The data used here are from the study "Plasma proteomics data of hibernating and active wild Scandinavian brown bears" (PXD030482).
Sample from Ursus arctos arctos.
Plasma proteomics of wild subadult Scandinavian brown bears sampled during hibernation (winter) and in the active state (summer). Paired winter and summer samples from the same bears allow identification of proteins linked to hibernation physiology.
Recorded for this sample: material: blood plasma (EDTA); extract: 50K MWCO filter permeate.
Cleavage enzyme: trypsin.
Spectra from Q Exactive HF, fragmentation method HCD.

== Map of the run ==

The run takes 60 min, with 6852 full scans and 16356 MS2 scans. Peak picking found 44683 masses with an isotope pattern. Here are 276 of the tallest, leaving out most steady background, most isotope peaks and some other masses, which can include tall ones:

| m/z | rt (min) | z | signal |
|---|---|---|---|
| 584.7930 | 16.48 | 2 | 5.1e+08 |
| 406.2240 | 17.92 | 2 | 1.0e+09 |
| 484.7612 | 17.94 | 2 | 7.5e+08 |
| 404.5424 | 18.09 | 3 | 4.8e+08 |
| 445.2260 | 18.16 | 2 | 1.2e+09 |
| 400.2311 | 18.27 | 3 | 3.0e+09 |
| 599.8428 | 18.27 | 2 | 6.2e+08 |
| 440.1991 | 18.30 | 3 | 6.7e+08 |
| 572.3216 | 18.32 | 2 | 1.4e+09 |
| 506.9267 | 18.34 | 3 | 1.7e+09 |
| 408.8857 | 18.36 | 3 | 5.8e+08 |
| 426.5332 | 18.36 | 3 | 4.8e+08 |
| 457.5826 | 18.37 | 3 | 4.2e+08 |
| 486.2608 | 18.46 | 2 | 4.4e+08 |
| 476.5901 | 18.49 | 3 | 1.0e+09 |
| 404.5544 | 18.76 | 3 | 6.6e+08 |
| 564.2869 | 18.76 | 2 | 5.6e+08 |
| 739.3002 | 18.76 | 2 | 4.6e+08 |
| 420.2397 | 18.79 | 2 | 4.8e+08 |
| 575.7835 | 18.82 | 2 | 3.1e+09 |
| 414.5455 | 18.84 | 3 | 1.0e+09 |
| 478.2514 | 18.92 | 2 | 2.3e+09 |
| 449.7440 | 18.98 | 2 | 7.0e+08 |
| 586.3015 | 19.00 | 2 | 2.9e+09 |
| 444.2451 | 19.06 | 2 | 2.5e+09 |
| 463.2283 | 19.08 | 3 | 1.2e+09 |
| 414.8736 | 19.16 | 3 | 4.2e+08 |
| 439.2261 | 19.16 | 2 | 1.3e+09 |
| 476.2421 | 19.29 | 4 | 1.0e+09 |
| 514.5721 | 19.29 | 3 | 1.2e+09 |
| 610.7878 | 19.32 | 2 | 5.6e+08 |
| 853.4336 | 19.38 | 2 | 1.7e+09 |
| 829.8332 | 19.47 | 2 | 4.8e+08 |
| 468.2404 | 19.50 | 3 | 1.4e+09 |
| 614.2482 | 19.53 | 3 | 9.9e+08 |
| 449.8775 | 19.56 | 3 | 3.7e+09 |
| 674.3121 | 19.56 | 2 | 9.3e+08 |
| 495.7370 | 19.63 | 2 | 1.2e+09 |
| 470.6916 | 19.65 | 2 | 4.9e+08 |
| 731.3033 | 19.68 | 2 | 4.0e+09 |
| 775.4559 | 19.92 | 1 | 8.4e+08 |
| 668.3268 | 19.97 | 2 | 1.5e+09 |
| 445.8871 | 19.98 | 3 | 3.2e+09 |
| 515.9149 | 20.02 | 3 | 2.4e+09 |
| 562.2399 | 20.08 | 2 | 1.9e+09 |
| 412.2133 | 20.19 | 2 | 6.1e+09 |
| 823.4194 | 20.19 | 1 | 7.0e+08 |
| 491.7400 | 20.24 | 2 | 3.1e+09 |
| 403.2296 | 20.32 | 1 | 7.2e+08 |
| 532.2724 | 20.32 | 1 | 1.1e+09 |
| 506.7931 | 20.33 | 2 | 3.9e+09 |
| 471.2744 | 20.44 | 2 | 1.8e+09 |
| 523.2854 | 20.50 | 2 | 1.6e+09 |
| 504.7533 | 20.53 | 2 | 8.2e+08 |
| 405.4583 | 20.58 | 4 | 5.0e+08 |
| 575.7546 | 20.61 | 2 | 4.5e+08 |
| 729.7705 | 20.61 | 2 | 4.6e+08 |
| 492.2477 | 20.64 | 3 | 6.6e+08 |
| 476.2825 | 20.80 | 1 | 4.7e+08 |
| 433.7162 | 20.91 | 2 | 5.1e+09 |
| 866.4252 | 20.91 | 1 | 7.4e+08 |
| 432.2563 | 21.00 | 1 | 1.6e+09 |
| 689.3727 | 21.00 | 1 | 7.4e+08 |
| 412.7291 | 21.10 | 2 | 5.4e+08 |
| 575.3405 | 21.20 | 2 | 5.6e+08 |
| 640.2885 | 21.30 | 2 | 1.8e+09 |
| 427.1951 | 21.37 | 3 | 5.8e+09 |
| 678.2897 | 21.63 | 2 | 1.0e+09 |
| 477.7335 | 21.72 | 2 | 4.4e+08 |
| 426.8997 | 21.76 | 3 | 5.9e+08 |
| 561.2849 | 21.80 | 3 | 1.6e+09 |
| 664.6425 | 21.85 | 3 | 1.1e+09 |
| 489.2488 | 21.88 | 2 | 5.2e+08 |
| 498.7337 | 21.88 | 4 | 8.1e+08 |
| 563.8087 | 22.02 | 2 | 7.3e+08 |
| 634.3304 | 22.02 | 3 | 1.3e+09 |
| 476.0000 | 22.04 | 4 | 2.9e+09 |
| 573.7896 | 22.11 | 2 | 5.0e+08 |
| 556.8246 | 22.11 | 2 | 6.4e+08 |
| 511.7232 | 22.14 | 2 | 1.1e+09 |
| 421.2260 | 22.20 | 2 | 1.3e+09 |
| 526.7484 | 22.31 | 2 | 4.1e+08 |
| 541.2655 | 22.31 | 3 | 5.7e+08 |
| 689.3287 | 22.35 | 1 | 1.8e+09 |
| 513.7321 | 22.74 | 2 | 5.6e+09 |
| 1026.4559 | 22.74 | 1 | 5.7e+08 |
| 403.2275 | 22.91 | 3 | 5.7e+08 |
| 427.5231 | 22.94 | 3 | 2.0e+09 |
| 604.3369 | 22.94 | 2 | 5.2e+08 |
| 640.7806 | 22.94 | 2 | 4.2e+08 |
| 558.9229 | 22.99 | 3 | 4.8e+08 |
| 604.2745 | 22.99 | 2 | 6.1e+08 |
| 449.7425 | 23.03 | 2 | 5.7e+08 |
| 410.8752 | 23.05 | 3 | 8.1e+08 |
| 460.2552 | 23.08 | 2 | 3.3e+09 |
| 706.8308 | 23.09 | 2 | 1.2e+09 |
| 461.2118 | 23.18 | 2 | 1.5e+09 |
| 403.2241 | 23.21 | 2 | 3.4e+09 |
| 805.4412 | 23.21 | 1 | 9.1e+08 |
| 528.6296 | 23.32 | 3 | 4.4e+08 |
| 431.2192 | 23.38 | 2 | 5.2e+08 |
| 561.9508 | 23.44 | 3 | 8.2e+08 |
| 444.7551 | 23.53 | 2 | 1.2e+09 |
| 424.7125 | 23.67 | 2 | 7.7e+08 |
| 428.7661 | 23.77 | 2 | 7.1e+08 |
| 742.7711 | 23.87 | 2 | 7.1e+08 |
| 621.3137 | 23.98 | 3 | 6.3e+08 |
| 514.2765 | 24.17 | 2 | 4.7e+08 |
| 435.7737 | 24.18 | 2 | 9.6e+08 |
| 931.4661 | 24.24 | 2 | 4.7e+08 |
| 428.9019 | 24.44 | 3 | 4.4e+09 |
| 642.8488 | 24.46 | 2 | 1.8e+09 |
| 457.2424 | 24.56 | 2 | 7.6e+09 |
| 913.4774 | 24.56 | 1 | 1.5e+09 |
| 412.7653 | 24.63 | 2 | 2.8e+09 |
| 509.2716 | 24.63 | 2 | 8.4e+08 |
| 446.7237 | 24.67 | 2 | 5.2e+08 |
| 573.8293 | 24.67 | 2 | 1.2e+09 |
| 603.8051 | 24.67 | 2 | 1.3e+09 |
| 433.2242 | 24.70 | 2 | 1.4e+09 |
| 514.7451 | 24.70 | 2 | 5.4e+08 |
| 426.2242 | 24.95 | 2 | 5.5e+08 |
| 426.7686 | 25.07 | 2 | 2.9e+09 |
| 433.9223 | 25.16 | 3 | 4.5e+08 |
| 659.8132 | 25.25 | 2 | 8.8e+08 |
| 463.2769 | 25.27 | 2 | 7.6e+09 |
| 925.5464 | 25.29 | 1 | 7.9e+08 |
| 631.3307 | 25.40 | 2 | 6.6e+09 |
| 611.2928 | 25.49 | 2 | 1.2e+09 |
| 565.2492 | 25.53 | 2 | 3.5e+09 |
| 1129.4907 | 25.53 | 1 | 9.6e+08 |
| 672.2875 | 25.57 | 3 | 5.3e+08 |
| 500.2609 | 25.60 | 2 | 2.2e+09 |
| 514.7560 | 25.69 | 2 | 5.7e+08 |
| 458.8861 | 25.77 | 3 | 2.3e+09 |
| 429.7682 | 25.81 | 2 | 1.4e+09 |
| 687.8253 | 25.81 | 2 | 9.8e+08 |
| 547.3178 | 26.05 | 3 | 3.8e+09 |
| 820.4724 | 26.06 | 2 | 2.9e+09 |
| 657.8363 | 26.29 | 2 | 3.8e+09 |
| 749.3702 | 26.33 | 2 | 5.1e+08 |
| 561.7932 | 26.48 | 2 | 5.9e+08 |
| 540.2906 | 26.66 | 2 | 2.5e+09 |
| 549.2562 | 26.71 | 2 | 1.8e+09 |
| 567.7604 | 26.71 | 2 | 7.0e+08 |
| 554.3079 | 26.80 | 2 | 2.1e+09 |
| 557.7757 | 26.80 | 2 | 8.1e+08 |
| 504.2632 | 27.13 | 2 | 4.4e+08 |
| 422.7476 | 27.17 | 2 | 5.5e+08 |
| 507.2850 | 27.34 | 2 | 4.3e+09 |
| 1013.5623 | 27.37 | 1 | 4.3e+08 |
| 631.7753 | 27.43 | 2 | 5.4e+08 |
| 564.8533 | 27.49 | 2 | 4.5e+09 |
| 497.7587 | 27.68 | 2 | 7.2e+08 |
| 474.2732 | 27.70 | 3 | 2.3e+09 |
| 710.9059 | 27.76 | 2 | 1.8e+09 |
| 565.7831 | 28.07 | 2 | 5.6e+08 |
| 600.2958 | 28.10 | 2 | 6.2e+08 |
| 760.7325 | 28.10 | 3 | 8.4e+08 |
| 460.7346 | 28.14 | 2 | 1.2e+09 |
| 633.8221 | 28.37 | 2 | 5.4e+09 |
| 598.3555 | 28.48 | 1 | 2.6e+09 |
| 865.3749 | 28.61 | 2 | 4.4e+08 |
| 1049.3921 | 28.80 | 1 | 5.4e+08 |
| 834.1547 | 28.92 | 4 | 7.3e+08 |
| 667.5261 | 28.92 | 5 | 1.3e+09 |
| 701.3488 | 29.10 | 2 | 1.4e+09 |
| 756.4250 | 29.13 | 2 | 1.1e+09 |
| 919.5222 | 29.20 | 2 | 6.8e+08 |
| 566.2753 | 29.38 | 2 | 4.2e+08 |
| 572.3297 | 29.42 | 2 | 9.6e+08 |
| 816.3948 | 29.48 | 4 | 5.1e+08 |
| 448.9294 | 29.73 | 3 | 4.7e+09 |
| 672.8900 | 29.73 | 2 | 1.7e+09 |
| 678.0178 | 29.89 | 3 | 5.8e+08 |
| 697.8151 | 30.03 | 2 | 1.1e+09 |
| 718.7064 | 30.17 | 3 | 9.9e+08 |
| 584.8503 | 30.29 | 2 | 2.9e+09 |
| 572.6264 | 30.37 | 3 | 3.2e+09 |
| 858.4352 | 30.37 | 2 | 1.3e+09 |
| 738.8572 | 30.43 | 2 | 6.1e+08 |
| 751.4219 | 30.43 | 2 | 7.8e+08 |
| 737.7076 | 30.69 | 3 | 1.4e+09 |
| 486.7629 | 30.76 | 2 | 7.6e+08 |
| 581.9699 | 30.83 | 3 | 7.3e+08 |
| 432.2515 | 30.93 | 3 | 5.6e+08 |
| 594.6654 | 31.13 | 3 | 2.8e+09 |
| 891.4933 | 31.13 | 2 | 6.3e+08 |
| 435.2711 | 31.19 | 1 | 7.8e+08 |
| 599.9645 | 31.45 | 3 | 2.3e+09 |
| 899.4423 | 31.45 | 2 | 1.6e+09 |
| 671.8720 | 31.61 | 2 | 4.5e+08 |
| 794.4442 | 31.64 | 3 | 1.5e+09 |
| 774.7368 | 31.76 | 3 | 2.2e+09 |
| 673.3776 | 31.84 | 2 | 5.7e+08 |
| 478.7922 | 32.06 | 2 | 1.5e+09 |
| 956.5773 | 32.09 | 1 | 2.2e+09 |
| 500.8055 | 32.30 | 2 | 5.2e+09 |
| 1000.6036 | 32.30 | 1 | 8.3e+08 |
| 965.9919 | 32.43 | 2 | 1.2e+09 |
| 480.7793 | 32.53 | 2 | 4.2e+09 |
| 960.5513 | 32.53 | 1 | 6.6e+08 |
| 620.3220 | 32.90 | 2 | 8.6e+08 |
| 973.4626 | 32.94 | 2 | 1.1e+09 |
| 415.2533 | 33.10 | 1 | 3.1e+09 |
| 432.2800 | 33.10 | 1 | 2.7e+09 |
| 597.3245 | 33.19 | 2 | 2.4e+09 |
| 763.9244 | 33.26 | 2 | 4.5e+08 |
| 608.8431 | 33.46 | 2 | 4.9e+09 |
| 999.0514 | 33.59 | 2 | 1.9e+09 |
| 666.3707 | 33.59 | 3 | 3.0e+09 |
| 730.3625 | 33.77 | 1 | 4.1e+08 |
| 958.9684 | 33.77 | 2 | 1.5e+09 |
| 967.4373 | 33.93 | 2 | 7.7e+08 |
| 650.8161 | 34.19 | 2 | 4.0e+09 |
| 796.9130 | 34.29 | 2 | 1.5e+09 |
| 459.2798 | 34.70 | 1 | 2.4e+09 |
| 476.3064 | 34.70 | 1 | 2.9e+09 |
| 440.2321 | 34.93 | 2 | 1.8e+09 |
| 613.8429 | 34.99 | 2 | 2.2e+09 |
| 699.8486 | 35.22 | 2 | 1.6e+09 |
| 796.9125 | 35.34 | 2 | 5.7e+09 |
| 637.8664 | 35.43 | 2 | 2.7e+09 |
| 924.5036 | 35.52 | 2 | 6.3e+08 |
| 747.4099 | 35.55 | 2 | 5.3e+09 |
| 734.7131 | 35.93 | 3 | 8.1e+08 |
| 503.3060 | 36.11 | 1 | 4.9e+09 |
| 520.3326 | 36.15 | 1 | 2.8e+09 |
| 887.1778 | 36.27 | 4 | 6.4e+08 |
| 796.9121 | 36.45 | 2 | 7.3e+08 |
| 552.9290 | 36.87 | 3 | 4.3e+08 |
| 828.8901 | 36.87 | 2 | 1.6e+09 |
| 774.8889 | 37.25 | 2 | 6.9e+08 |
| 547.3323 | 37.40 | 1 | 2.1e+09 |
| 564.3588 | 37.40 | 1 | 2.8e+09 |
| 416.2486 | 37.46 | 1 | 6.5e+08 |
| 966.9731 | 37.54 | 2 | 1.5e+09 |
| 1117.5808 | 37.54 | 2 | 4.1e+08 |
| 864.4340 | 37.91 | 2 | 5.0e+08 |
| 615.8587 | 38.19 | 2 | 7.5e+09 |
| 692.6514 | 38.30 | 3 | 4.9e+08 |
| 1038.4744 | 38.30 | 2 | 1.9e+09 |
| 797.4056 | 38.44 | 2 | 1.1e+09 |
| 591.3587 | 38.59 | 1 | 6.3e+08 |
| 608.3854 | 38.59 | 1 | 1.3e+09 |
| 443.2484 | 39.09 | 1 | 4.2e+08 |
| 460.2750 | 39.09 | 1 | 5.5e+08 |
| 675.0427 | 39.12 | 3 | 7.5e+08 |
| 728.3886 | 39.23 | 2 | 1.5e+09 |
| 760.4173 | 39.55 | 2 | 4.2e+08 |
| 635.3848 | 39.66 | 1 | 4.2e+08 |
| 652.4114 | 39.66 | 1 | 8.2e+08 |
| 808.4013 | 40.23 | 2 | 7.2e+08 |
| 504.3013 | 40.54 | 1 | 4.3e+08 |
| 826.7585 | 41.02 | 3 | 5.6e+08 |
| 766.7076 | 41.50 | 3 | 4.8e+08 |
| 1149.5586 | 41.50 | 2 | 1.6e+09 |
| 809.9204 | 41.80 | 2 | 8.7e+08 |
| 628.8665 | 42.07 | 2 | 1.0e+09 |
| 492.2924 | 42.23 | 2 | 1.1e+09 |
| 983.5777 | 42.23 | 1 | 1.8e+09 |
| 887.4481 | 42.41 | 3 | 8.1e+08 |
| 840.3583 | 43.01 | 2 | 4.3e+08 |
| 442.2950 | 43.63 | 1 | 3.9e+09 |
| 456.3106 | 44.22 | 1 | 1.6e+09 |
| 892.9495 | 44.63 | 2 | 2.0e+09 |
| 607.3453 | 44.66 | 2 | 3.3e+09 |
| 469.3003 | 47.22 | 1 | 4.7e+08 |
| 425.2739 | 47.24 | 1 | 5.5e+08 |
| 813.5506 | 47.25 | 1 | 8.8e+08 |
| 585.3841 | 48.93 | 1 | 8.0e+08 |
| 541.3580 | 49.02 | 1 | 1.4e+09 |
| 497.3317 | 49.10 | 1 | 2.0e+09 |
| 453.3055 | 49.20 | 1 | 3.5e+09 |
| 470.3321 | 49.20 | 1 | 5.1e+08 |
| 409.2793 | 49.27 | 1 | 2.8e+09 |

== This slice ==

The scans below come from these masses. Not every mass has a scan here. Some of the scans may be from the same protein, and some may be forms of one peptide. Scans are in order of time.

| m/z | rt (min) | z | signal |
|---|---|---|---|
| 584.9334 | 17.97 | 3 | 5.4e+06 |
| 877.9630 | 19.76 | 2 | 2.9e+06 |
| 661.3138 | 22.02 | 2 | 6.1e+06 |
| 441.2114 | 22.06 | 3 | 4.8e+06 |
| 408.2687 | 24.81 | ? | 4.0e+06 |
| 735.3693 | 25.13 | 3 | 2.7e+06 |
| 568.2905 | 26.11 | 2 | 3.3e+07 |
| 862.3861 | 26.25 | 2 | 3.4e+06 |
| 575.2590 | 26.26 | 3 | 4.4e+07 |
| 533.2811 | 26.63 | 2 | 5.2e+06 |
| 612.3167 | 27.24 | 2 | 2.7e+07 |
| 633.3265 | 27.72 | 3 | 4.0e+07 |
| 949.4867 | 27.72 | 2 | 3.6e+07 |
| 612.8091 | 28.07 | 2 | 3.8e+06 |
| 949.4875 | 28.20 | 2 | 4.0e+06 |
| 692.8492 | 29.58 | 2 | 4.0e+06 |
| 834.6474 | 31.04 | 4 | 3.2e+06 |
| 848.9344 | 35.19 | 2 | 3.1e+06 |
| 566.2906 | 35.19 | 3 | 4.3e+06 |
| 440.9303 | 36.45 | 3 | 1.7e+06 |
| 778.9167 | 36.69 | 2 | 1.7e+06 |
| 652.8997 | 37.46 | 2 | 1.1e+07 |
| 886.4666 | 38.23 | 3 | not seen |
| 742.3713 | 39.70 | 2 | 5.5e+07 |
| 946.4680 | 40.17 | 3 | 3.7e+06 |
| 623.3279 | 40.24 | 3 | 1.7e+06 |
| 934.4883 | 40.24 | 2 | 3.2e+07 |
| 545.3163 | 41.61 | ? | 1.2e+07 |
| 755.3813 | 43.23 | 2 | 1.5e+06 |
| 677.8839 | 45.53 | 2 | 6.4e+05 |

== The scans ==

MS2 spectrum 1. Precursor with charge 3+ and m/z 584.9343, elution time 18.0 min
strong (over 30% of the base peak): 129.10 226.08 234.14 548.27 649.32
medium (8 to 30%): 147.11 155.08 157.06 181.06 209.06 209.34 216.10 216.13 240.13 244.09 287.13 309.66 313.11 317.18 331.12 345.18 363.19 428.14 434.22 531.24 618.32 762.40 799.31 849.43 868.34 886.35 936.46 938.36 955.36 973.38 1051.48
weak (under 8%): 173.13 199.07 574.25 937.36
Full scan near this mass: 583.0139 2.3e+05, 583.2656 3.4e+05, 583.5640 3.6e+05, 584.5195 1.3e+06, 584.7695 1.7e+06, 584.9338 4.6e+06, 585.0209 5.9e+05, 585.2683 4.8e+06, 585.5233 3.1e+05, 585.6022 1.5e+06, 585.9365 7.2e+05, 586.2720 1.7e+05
Sequences that fit:
1. ENSDQKDSSLTNAESK (confidence 0.99)
Marked peaks: 649.32 [y6+]; 234.14 [y2+]; 129.10 [y1-H2O+]; 226.08 [b2-H2O+]; 548.27 [y5+]; 762.40 [y7+]; 434.22 [y4+]; 1051.48 [y10+]; 147.11 [y1+]; 345.18 [y3-H2O+]; 799.31 [b7-H2O+]; 216.10 [a2+]; 363.19 [y3+]; 936.46 [y9+]; 849.43 [y8+]; 313.11 [b3-H2O+]; 428.14 [b4-H2O+]; 216.13 [y2-H2O+]; 973.38 [b9-H2O+]; 244.09 [b2+]; 287.13 [int TNA]; 531.24 [y5-NH3+]; 331.12 [b3+]; 886.35 [b8-H2O+]

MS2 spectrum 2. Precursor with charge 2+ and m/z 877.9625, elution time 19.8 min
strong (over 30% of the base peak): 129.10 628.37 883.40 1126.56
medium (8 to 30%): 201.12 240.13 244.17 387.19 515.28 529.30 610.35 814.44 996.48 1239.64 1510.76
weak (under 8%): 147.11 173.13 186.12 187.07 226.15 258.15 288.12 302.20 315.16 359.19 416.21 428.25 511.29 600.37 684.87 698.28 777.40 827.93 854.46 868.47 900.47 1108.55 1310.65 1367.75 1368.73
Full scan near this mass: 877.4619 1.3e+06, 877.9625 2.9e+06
Sequences that fit: no confident match

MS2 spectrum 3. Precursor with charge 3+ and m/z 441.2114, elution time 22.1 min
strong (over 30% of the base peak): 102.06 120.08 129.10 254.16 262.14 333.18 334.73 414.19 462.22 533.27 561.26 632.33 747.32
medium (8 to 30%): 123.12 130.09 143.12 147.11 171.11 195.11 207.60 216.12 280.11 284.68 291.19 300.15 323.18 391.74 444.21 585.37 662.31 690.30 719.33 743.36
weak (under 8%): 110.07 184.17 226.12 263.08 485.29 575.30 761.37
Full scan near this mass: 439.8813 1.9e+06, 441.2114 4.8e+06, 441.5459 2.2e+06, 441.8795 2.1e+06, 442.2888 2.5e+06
Sequences that fit:
1. RPC[+57.0215]FEGLEADK (confidence 0.99)
Marked peaks: 120.08 [immonium F]; 254.16 [b2+]; 414.19 [b3+]; 533.27 [a4+]; 632.33 [y6+]; 747.32 [b6+]; 102.06 [immonium E]; 462.22 [y4+]; 561.26 [b4+]; 333.18 [y3+]; 262.14 [y2+]; 129.10 [y1-H2O+]; 444.21 [y4-H2O+]; 147.11 [y1+]; 207.60 [b3++]; 143.12 [int GL-CO]; 130.09 [y1-NH3+]; 171.11 [int GL]; 690.30 [b5+]; 743.36 [y7-H2O+]; 719.33 [a6+]; 662.31 [a5+]; 300.15 [int EGL]; 575.30 [y5+]; 761.37 [y7+]

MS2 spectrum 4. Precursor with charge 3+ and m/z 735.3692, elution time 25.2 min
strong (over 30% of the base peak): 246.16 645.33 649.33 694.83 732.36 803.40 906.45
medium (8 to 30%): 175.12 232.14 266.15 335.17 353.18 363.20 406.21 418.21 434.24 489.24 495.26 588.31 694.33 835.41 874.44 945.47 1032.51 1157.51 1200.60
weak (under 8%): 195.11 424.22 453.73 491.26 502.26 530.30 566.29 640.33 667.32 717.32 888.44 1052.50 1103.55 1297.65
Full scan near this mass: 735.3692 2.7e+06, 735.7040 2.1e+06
Sequences that fit:
1. LAAC[+57.0215]GPPPAAPPASAAASGVAGDAR isolated at M+1 (confidence 0.99)
Marked peaks: 906.45 [b10+]; 246.16 [y2+]; 732.36 [y8+]; 649.33 [y15++]; 645.33 [y7+]; 803.40 [y9+]; 874.44 [y10+]; 266.15 [int PPA]; 1200.60 [y14+]; 835.41 [b9+]; 489.24 [y5+]; 418.21 [y4+]; 1032.51 [y12+]; 353.18 [int PPAS]; 175.12 [y1+]; 588.31 [y6+]; 945.47 [y11+]; 434.24 [int PPPAA]; 495.26 [int PPASAA]; 363.20 [int PPPA]; 888.44 [b10-H2O+]; 640.33 [y15-H2O++]; 1103.55 [y13+]; 1297.65 [y15+]; 424.22 [int PPASA]; 667.32 [b7+]; 195.11 [int PP]

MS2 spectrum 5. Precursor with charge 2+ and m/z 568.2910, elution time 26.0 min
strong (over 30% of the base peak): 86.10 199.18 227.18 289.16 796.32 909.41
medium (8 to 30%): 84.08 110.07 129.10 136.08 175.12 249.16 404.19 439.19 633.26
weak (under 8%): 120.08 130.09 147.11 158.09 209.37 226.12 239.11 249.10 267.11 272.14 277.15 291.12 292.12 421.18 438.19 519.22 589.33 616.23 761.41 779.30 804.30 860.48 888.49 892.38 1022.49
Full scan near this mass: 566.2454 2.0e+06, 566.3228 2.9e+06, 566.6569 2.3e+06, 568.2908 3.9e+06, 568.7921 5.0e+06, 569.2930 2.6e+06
Sequences that fit:
1. LLIYNDDNR (confidence 0.75)
2. other (confidence 0.25)
Marked peaks: 86.10 [immonium L/I]; 199.18 [a2+]; 796.32 [y6+]; 227.18 [b2+]; 909.41 [y7+]; 289.16 [y2+]; 633.26 [y5+]; 136.08 [immonium Y]; 404.19 [y3+]; 249.16 [int IY-CO]; 175.12 [y1+]; 272.14 [y2-NH3+]; 779.30 [y6-NH3+]; 1022.49 [y8+]; 519.22 [y4+]; 616.23 [y5-NH3+]; 277.15 [int IY]; 892.38 [y7-NH3+]; 158.09 [y1-NH3+]

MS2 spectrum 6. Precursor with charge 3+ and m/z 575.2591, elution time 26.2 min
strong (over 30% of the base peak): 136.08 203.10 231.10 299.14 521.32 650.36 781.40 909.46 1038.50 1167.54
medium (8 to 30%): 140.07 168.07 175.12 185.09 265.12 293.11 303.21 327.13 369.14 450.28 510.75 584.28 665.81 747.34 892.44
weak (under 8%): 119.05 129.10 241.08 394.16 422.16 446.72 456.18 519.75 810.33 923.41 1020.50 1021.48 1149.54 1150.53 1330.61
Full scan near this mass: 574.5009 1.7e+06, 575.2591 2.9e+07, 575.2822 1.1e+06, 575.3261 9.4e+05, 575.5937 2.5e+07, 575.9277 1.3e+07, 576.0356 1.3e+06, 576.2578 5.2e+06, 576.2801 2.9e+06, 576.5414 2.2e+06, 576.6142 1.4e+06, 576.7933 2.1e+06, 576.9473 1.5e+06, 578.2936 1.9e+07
Sequences that fit:
1. TEYYEEQMEAFKR (confidence 0.99)
Marked peaks: 136.08 [immonium Y]; 203.10 [a2+]; 299.14 [int YY-CO]; 231.10 [b2+]; 781.40 [y6+]; 1167.54 [y9+]; 650.36 [y5+]; 1038.50 [y8+]; 521.32 [y4+]; 909.46 [y7+]; 175.12 [y1+]; 265.12 [int EY-CO]; 293.11 [int EY]; 327.13 [int YY]; 665.81 [y10++]; 450.28 [y3+]; 584.28 [y9++]; 747.34 [y11++]; 892.44 [y7-NH3+]; 510.75 [y8-H2O++]; 303.21 [y2+]; 446.72 [y7-NH3++]; 422.16 [int YEE]; 456.18 [int EYY]; 1330.61 [y10+]; 1150.53 [y9-NH3+]; 1149.54 [y9-H2O+]; 394.16 [b3+]; 1021.48 [y8-NH3+]; 519.75 [y8++]; 1020.50 [y8-H2O+]

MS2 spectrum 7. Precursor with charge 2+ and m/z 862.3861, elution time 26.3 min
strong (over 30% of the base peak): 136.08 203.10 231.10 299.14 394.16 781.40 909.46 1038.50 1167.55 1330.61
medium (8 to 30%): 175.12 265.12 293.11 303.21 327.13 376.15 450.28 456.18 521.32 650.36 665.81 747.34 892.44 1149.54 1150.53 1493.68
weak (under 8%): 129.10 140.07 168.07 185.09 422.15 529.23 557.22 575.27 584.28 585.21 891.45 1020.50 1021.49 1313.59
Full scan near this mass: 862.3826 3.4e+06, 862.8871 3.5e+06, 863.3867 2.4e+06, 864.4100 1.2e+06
The same neutral mass as scan 6, in a different charge state and at about the same time. The peaks in common include that scan's y6+, y7+, y8+, y9+, y9++, y10+, y10++ and y11++.
Sequences that fit:
1. TEYYEEQMEAFKR (confidence 0.99)
Marked peaks: 231.10 [b2+]; 1167.55 [y9+]; 136.08 [immonium Y]; 1038.50 [y8+]; 1330.61 [y10+]; 203.10 [a2+]; 394.16 [b3+]; 909.46 [y7+]; 781.40 [y6+]; 299.14 [int YY-CO]; 175.12 [y1+]; 1493.68 [y11+]; 521.32 [y4+]; 650.36 [y5+]; 293.11 [int EY]; 327.13 [int YY]; 747.34 [y11++]; 450.28 [y3+]; 665.81 [y10++]; 892.44 [y7-NH3+]; 1150.53 [y9-NH3+]; 303.21 [y2+]; 1149.54 [y9-H2O+]; 456.18 [int EYY]; 376.15 [b3-H2O+]; 265.12 [int EY-CO]; 1020.50 [y8-H2O+]; 422.15 [int YEE]; 584.28 [y9++]; 557.22 [b4+]; 529.23 [a4+]; 891.45 [y7-H2O+]; 1313.59 [y10-NH3+]; 575.27 [y9-H2O++]

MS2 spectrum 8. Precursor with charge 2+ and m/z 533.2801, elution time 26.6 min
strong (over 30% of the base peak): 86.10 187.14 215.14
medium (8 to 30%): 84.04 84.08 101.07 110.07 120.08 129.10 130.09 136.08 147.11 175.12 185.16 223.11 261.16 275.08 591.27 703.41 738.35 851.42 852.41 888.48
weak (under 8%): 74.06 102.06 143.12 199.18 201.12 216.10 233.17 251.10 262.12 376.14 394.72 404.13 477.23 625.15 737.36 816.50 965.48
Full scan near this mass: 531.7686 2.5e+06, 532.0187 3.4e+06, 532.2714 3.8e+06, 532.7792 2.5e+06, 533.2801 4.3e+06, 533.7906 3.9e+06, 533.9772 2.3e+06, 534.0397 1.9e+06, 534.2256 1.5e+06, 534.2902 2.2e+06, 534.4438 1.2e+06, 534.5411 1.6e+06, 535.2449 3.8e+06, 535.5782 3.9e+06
Sequences that fit:
1. TLIFNTNS[+27.9949]K (confidence 0.60)
2. TLIFNT[+27.9949]NSK (confidence 0.30)
Marked peaks (top candidate): 86.10 [immonium L/I]; 187.14 [a2+]; 215.14 [b2+]; 129.10 [y1-H2O+]; 738.35 [y6+]; 84.08 [immonium K-NH3]; 851.42 [y7+]; 120.08 [immonium F]; 591.27 [y5+]; 147.11 [y1+]; 130.09 [y1-NH3+]; 477.23 [y4+]; 74.06 [a1+]; 262.12 [int FN]; 216.10 [int NT]

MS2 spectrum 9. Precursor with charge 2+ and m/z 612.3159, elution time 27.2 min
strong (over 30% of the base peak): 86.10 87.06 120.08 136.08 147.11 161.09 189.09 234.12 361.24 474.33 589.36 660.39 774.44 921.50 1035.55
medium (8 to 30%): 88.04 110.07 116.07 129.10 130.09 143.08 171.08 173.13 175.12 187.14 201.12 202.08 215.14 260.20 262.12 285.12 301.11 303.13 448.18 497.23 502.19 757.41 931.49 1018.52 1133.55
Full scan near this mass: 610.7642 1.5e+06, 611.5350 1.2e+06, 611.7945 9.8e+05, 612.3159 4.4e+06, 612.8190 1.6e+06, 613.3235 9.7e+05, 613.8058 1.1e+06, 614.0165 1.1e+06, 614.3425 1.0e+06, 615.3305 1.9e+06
Sequences that fit:
1. TSNFNADITLK (confidence 0.99)
Marked peaks: 774.44 [y7+]; 87.06 [immonium N]; 161.09 [a2+]; 660.39 [y6+]; 921.50 [y8+]; 361.24 [y3+]; 189.09 [b2+]; 120.08 [immonium F]; 147.11 [y1+]; 474.33 [y4+]; 234.12 [int NF-CO]; 86.10 [immonium L/I]; 589.36 [y5+]; 1035.55 [y9+]; 129.10 [y1-H2O+]; 260.20 [y2+]; 262.12 [int NF]; 130.09 [y1-NH3+]; 202.08 [int SN]; 303.13 [b3+]; 215.14 [int IT]; 187.14 [int IT-CO]; 757.41 [y7-NH3+]; 88.04 [immonium D]; 1018.52 [y9-NH3+]; 171.08 [b2-H2O+]; 301.11 [int NAD]; 285.12 [b3-H2O+]; 448.18 [int FNAD]

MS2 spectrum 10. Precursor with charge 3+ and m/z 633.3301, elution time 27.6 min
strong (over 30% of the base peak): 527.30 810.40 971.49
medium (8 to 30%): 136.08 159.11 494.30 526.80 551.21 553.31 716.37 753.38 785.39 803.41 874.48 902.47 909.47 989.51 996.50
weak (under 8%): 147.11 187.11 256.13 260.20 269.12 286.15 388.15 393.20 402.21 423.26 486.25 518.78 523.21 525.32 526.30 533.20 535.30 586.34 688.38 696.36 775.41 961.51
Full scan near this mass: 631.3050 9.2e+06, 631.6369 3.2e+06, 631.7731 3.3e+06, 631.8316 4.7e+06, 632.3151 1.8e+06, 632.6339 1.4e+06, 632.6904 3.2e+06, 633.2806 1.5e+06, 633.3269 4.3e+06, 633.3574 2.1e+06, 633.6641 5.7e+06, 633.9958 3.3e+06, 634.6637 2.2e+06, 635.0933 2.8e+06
Sequences that fit:
1. ERPGLYSVSVGGSDAYIK (confidence 0.90)
Marked peaks: 810.40 [y8+]; 971.49 [b9-H2O+]; 803.41 [b7+]; 785.39 [b7-H2O+]; 159.11 [int SV-CO]; 716.37 [b6+]; 136.08 [immonium Y]; 996.50 [y10+]; 753.38 [y7+]; 874.48 [a8+]; 553.31 [b5+]; 989.51 [b9+]; 902.47 [b8+]; 909.47 [y9+]; 494.30 [y4+]; 775.41 [a7+]; 286.15 [b2+]; 423.26 [y3+]; 269.12 [b2-NH3+]; 393.20 [b7-H2O++]; 260.20 [y2+]; 147.11 [y1+]; 402.21 [b7++]; 187.11 [int SV]; 688.38 [a6+]; 961.51 [a9+]; 486.25 [b9-H2O++]; 535.30 [b5-H2O+]; 525.32 [a5+]; 696.36 [y6+]

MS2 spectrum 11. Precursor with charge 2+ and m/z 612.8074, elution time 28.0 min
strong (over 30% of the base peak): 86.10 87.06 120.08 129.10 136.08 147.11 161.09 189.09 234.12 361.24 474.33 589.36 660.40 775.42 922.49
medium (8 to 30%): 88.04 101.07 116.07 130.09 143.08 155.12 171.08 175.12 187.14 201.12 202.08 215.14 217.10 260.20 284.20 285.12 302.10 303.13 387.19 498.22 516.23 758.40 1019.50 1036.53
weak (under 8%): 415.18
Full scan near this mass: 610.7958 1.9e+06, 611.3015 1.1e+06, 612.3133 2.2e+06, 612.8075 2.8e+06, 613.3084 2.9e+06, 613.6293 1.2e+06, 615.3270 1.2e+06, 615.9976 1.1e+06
Against scan 9, the neutral mass is about 0.98 Da heavier. The peaks in common include that scan's b2+, b3+, y1+, y2+, y3+, y4+, y5+ and y6+. Moved by the same mass: scan 9's y7+ to 775.42, y8+ to 922.49, y9+ to 1036.53.
Sequences that fit:
1. TSNFN[+0.9840]ADITLK (confidence 0.99)
Marked peaks: 775.42 [y7+]; 87.06 [immonium N]; 161.09 [a2+]; 120.08 [immonium F]; 86.10 [immonium L/I]; 361.24 [y3+]; 189.09 [b2+]; 147.11 [y1+]; 660.40 [y6+]; 129.10 [y1-H2O+]; 922.49 [y8+]; 474.33 [y4+]; 589.36 [y5+]; 187.14 [int IT-CO]; 260.20 [y2+]; 130.09 [y1-NH3+]; 202.08 [int SN]; 302.10 [int N[+0.9840]AD]; 1036.53 [y9+]; 215.14 [int IT]; 303.13 [b3+]; 285.12 [b3-H2O+]; 1019.50 [y9-NH3+]; 88.04 [immonium D]; 171.08 [b2-H2O+]; 758.40 [y7-NH3+]; 415.18 [int N[+0.9840]ADI]

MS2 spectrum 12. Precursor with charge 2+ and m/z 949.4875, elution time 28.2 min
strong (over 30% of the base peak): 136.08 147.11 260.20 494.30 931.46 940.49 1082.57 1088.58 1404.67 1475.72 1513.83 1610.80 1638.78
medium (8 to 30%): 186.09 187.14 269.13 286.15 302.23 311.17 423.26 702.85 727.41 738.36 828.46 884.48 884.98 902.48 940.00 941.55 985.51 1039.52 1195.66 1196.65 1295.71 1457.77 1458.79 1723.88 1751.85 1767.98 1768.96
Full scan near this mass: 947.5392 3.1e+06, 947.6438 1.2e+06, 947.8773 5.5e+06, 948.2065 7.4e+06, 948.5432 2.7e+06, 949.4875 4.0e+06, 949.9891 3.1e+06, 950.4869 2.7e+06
The same neutral mass as scan 10, in a different charge state. The peaks in common include that scan's b2+, b8+, y1+, y2+, y3+ and y4+.
Sequences that fit:
1. ERPGLYSVSVGGSDAYIK (confidence 0.90)
Marked peaks: 1404.67 [b14+]; 136.08 [immonium Y]; 1638.78 [b16+]; 940.49 [precursor-H2O++]; 147.11 [y1+]; 1475.72 [b15+]; 260.20 [y2+]; 1088.58 [b10+]; 494.30 [y4+]; 1610.80 [a16+]; 286.15 [b2+]; 884.98 [y17++]; 1751.85 [b17+]; 1723.88 [a17+]; 702.85 [b14++]; 269.13 [b2-NH3+]; 902.48 [b8+]; 1768.96 [y17+]; 884.48 [b8-H2O+]; 423.26 [y3+]; 738.36 [b15++]

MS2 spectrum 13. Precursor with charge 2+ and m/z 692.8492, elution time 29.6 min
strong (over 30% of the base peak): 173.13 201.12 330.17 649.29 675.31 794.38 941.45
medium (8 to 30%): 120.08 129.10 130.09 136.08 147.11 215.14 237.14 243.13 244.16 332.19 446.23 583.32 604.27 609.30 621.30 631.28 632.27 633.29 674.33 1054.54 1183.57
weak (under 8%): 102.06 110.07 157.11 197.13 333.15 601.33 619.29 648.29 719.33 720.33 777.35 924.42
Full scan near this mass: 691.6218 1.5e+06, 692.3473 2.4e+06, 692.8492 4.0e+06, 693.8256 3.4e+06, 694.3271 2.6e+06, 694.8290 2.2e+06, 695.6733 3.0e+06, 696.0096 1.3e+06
Sequences that fit:
1. SIEIFGQYNGQK isolated at M+1 (confidence 0.99)
Marked peaks: 173.13 [a2+]; 201.12 [b2+]; 330.17 [b3+]; 941.45 [y8+]; 794.38 [y7+]; 120.08 [immonium F]; 129.10 [y1-H2O+]; 215.14 [int IE-CO]; 609.30 [y5+]; 147.11 [y1+]; 446.23 [y4+]; 136.08 [immonium Y]; 130.09 [y1-NH3+]; 332.19 [y3+]; 1054.54 [y9+]; 243.13 [int IE]; 1183.57 [y10+]; 777.35 [y7-NH3+]; 102.06 [immonium E]; 924.42 [y8-NH3+]; 720.33 [y6-NH3+]; 333.15 [int FGQ]

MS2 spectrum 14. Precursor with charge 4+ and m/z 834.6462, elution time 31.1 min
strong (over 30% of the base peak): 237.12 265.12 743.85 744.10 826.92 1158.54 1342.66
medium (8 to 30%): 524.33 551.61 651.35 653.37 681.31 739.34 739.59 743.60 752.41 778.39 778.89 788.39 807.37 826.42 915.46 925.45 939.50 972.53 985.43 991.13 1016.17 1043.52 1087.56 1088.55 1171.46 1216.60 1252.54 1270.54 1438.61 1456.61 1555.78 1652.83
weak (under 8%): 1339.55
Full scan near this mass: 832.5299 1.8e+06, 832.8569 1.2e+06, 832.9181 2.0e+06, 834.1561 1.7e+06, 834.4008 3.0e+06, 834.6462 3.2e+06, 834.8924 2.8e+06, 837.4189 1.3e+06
Sequences that fit:
1. TYVPPSTSQDLFTFHTDLC[+57.0215]QAHNEELQR isolated at M+1 (confidence 0.60)
2. other (confidence 0.40)
Marked peaks: 237.12 [a2+]; 265.12 [b2+]; 991.13 [y25+++]; 788.39 [y6+]; 925.45 [y7+]; 807.37 [y13++]

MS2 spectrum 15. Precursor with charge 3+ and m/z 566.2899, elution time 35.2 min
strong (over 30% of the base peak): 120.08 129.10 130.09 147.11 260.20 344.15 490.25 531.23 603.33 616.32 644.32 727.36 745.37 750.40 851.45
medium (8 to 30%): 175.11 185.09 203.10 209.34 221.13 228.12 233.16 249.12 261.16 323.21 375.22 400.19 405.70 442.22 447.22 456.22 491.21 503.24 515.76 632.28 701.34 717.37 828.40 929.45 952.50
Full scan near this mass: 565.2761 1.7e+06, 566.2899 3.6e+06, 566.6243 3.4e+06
Sequences that fit:
1. GRDAMLTTTFLDDIK (confidence 0.99)
Marked peaks: 531.23 [b5+]; 644.32 [b6+]; 260.20 [y2+]; 750.40 [y6+]; 603.33 [y5+]; 616.32 [a6+]; 120.08 [immonium F]; 129.10 [y1-H2O+]; 147.11 [y1+]; 727.36 [b7-H2O+]; 851.45 [y7+]; 130.09 [y1-NH3+]; 344.15 [int LDD]; 490.25 [y4+]; 745.37 [b7+]; 503.24 [a5+]; 185.09 [int TT-H2O]; 952.50 [y8+]; 221.13 [int TF-CO]; 828.40 [b8-H2O+]; 375.22 [y3+]; 400.19 [b4+]; 233.16 [int FL-CO]; 717.37 [a7+]; 929.45 [b9-H2O+]; 203.10 [int TT]; 261.16 [int FL]; 249.12 [int TF]

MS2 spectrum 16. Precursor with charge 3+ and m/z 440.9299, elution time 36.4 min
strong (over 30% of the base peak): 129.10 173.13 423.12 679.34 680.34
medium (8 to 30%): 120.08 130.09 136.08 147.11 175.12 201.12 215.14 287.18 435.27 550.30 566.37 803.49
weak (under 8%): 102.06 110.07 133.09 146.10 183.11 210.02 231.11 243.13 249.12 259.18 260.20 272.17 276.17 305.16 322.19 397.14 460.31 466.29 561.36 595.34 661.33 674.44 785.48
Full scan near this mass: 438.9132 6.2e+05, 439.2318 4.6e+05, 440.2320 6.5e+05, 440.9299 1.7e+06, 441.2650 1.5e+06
Sequences that fit:
1. IEFKELTSLLK (confidence 0.99)
Marked peaks: 129.10 [y1-H2O+]; 120.08 [immonium F]; 147.11 [y1+]; 215.14 [a2+]; 803.49 [y7+]; 130.09 [y1-NH3+]; 674.44 [y6+]; 260.20 [y2+]; 243.13 [b2+]; 561.36 [y5+]; 102.06 [immonium E]; 466.29 [y8++]; 460.31 [y4+]; 595.34 [y10-H2O++]; 785.48 [y7-H2O+]

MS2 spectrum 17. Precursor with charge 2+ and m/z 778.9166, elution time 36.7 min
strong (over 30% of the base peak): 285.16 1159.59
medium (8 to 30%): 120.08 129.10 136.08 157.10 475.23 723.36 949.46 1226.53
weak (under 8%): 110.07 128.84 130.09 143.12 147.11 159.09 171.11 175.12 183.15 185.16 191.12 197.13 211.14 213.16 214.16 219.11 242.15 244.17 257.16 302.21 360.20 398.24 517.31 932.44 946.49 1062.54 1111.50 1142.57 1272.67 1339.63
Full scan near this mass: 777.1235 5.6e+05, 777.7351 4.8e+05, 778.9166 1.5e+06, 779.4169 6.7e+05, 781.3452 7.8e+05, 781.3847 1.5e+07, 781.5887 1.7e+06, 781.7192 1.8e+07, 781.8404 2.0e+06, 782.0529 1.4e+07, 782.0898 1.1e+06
Sequences that fit:
1. GVQIPLPEGMNFVR (confidence 0.99)
Marked peaks: 1159.59 [y10+]; 285.16 [b3+]; 949.46 [y8+]; 129.10 [a2+]; 157.10 [b2+]; 120.08 [immonium F]; 475.23 [y8++]; 723.36 [y6+]; 183.15 [int IP-CO]; 175.12 [y1+]; 1272.67 [y11+]; 214.16 [int QI-CO]; 211.14 [int IP]; 1142.57 [y10-NH3+]; 1062.54 [y9+]; 257.16 [a3+]; 242.15 [int QI]; 398.24 [b4+]

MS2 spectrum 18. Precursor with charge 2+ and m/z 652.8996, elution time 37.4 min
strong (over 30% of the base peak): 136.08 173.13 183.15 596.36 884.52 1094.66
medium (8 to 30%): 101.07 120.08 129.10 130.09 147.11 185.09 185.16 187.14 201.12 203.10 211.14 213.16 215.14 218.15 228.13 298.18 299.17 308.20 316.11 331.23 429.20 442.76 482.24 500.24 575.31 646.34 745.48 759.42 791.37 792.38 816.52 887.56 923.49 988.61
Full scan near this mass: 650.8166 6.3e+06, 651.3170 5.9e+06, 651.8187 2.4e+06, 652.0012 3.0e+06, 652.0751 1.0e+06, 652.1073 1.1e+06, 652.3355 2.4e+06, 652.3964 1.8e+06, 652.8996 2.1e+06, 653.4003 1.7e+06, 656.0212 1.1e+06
Sequences that fit:
1. TTLTAAITTVLAK isolated at M+1 (confidence 0.90)
Marked peaks: 129.10 [y1-H2O+]; 218.15 [y2+]; 185.09 [b2-H2O+]; 147.11 [y1+]; 130.09 [y1-NH3+]; 203.10 [b2+]; 201.12 [y2-NH3+]; 331.23 [y3+]; 298.18 [b3-H2O+]; 988.61 [y10+]; 816.52 [y8+]; 887.56 [y9+]; 745.48 [y7+]

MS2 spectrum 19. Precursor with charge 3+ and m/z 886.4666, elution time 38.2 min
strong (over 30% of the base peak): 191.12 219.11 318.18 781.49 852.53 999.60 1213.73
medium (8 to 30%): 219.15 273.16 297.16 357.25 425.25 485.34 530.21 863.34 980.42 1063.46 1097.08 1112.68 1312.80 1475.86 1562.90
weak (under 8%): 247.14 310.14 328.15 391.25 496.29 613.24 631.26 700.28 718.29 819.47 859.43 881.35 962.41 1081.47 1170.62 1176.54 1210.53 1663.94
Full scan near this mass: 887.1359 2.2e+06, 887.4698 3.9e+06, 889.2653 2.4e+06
Sequences that fit:
1. AFVFPTESDTSYVTLFAPAQKPLK (confidence 0.99)
Marked peaks: 219.11 [b2+]; 781.49 [y7+]; 318.18 [b3+]; 191.12 [a2+]; 999.60 [y9+]; 1213.73 [y11+]; 852.53 [y8+]; 425.25 [int PAQK]; 1097.08 [y20++]; 1312.80 [y12+]; 357.25 [y3+]; 1112.68 [y10+]; 530.21 [int PTESD]; 297.16 [int PAQ]; 219.15 [int FV-CO]; 1562.90 [y14+]; 1475.86 [y13+]; 485.34 [y4+]; 391.25 [y7++]; 1170.62 [y21++]; 631.26 [int PTESDT]; 328.15 [int PTE]; 310.14 [int PTE-H2O]; 1663.94 [y15+]; 247.14 [int FV]

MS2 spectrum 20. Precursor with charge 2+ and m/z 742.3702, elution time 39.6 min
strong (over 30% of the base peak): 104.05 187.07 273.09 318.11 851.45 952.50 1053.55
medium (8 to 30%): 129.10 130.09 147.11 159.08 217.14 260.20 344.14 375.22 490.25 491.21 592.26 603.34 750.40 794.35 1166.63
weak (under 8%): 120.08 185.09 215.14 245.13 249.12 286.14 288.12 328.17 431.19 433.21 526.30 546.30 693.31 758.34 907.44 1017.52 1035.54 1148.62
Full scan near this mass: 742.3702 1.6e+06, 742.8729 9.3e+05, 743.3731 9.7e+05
Relative to scan 15, this peptide measures about 213.12 Da lighter. Shared peaks include scan 15's y1+, y2+, y3+, y4+, y5+, y6+, y7+ and y8+. Shifted by that mass: scan 15's b4+ to 187.07 (b2+ here), b5+ to 318.11 (b3+ here), b6+ to 431.19 (b4+ here).
Sequences that fit:
1. DAMLTTTFLDDIK (confidence 0.99)
Marked peaks: 104.05 [immonium M]; 1053.55 [y9+]; 318.11 [b3+]; 187.07 [b2+]; 952.50 [y8+]; 851.45 [y7+]; 1166.63 [y10+]; 260.20 [y2+]; 159.08 [a2+]; 750.40 [y6+]; 490.25 [y4+]; 603.34 [y5+]; 217.14 [int ML-CO]; 375.22 [y3+]; 147.11 [y1+]; 129.10 [y1-H2O+]; 344.14 [int LDD]; 130.09 [y1-NH3+]; 431.19 [b4+]; 215.14 [int LT]; 120.08 [immonium F]; 245.13 [int ML]; 1148.62 [y10-H2O+]; 249.12 [int TF]; 1035.54 [y9-H2O+]

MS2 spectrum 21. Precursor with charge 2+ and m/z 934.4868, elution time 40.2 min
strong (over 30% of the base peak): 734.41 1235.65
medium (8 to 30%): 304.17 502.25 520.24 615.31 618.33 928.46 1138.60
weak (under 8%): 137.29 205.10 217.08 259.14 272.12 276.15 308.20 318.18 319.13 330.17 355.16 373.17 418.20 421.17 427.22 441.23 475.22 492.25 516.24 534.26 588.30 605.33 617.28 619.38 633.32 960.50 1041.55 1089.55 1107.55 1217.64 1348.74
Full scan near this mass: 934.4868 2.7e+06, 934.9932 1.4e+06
Sequences that fit:
1. TDVGFLPPLPTLDPEEK (confidence 0.99)
Marked peaks: 1235.65 [y11+]; 502.25 [y4+]; 928.46 [y8+]; 618.33 [y11++]; 520.24 [b5+]; 615.31 [b6-H2O+]; 304.17 [int VGF]; 492.25 [a5+]; 308.20 [int LPP]; 1348.74 [y12+]; 633.32 [b6+]; 427.22 [int PTLD]; 373.17 [b4+]; 1217.64 [y11-H2O+]; 605.33 [a6+]; 217.08 [b2+]; 1041.55 [y9+]; 205.10 [int GF]; 276.15 [y2+]; 272.12 [int DVG]; 355.16 [b4-H2O+]; 617.28 [y5+]; 318.18 [int GFL]; 330.17 [int TLD]; 619.38 [int PPLPTL]

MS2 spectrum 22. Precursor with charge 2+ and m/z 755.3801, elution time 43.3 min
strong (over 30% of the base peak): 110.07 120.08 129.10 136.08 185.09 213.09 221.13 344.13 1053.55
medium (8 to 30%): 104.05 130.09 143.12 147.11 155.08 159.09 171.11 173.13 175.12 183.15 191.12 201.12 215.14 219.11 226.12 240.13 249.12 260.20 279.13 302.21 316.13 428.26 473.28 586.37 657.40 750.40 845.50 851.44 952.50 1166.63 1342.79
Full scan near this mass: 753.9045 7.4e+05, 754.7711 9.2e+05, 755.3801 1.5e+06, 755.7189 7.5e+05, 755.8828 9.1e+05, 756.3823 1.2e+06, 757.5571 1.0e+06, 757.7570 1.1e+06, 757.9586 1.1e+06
Compared with scan 20, the neutral mass is about 26.02 Da heavier. Shared peaks include scan 20's y1+, y2+, y6+, y7+, y8+, y9+ and y10+. Shifted by that mass: that scan's b2+ to 213.09, b3+ to 344.13.
Sequences that fit:
1. [+26.0157]-DAMLTTTFLDDIK (confidence 0.80)
2. other (confidence 0.20)
Marked peaks: 213.09 [b2+]; 129.10 [y1-H2O+]; 120.08 [immonium F]; 185.09 [a2+]; 221.13 [int TF-CO]; 1053.55 [y9+]; 344.13 [b3+]; 147.11 [y1+]; 130.09 [y1-NH3+]; 952.50 [y8+]; 1166.63 [y10+]; 249.12 [int TF]; 316.13 [a3+]; 260.20 [y2+]; 750.40 [y6+]; 851.44 [y7+]; 215.14 [int LT]; 104.05 [immonium M]

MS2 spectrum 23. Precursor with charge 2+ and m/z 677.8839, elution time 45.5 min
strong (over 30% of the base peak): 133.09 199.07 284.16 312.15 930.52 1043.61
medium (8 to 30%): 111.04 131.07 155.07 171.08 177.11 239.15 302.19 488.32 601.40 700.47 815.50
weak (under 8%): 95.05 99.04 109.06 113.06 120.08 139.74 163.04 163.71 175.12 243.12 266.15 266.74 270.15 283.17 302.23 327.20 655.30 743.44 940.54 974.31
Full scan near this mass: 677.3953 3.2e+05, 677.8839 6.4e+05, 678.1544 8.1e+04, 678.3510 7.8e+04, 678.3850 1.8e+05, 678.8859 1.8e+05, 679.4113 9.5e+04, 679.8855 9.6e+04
Sequences that fit:
1. [+26.0157]-DGIIDDVISLIR (confidence 0.85)
2. other (confidence 0.15)
Marked peaks: 199.07 [b2+]; 1043.61 [y9+]; 930.52 [y8+]; 312.15 [b3+]; 284.16 [a3+]; 815.50 [y7+]; 601.40 [y5+]; 171.08 [a2+]; 700.47 [y6+]; 488.32 [y4+]; 175.12 [y1+]; 655.30 [b6+]

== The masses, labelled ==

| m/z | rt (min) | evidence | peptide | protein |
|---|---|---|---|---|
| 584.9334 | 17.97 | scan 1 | ENSDQKDSSLTNAESK | Complement component C9 (A0A384C7Q7) |
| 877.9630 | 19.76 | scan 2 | no label | - |
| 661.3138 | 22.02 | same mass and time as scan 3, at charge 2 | RPC[+57.0215]FEGLEADK | AFM |
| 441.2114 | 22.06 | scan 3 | RPC[+57.0215]FEGLEADK | AFM |
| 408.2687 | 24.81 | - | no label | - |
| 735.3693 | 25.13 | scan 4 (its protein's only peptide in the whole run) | LAAC[+57.0215]GPPPAAPPASAAASGVAGDAR isolated at M+1 | IGFBP2 (rests on one peptide) |
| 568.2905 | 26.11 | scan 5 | LLIYNDDNR (uncertain) | - |
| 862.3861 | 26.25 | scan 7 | TEYYEEQMEAFKR | Complement component C9 (A0A384C7Q7) |
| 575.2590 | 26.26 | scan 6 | TEYYEEQMEAFKR | Complement component C9 (A0A384C7Q7) |
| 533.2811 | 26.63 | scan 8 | TLIFNTNS[+27.9949]K (site uncertain) | Ig-like domain-containing protein (A0A452R730) |
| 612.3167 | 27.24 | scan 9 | TSNFNADITLK | Complement component C9 (A0A384C7Q7) |
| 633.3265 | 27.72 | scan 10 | ERPGLYSVSVGGSDAYIK | CRP |
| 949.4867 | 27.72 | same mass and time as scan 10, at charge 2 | ERPGLYSVSVGGSDAYIK | CRP |
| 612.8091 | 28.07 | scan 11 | TSNFN[+0.9840]ADITLK | Complement component C9 (A0A384C7Q7) |
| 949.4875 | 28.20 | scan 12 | ERPGLYSVSVGGSDAYIK | CRP |
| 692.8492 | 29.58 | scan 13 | SIEIFGQYNGQK isolated at M+1 | Complement component C9 (A0A384C7Q7) |
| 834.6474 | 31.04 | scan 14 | TYVPPSTSQDLFTFHTDLC[+57.0215]QAHNEELQR isolated at M+1 (uncertain) | AFM, if the peptide is right |
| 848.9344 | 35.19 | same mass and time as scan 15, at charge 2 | GRDAMLTTTFLDDIK | Complement component C9 (A0A384C7Q7) |
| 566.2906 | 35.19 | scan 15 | GRDAMLTTTFLDDIK | Complement component C9 (A0A384C7Q7) |
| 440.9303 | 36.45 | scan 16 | IEFKELTSLLK | AFM |
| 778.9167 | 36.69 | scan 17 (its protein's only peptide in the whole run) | GVQIPLPEGMNFVR | PLTP (rests on one peptide) |
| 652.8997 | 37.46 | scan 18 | TTLTAAITTVLAK isolated at M+1 | - |
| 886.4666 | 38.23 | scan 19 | AFVFPTESDTSYVTLFAPAQKPLK | CRP |
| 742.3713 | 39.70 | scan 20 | DAMLTTTFLDDIK | Complement component C9 (A0A384C7Q7) |
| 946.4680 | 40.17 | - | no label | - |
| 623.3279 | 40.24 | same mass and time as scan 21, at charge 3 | TDVGFLPPLPTLDPEEK | AFM |
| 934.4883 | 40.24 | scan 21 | TDVGFLPPLPTLDPEEK | AFM |
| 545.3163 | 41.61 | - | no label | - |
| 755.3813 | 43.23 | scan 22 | [+26.0157]-DAMLTTTFLDDIK (uncertain) | Complement component C9 (A0A384C7Q7), if the peptide is right |
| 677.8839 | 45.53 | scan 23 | [+26.0157]-DGIIDDVISLIR | Complement component C9 (A0A384C7Q7) |

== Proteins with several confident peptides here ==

- Scans 1, 6, 7, 9, 11, 13, 15, 20 and 23: 7 peptides of Complement component C9 (C9, A0A384C7Q7, Ursus maritimus). These scans cover residues 66-77, 214-226, 232-242, 258-273, 314-328 and 422-433 of its 570 residues. Scan 22 may belong here too.
- Scans 3, 16 and 21: 3 peptides of Afamin (AFM, A0A452RML3, Ursus americanus). These scans cover residues 131-147, 250-260 and 507-517 of its 604 residues. Scan 14 may belong here too.
- Scans 10, 12 and 19: 2 peptides of Pentraxin family member (CRP, A0A452R8V7, Ursus americanus). These scans cover residues 27-50 and 85-102 of its 223 residues.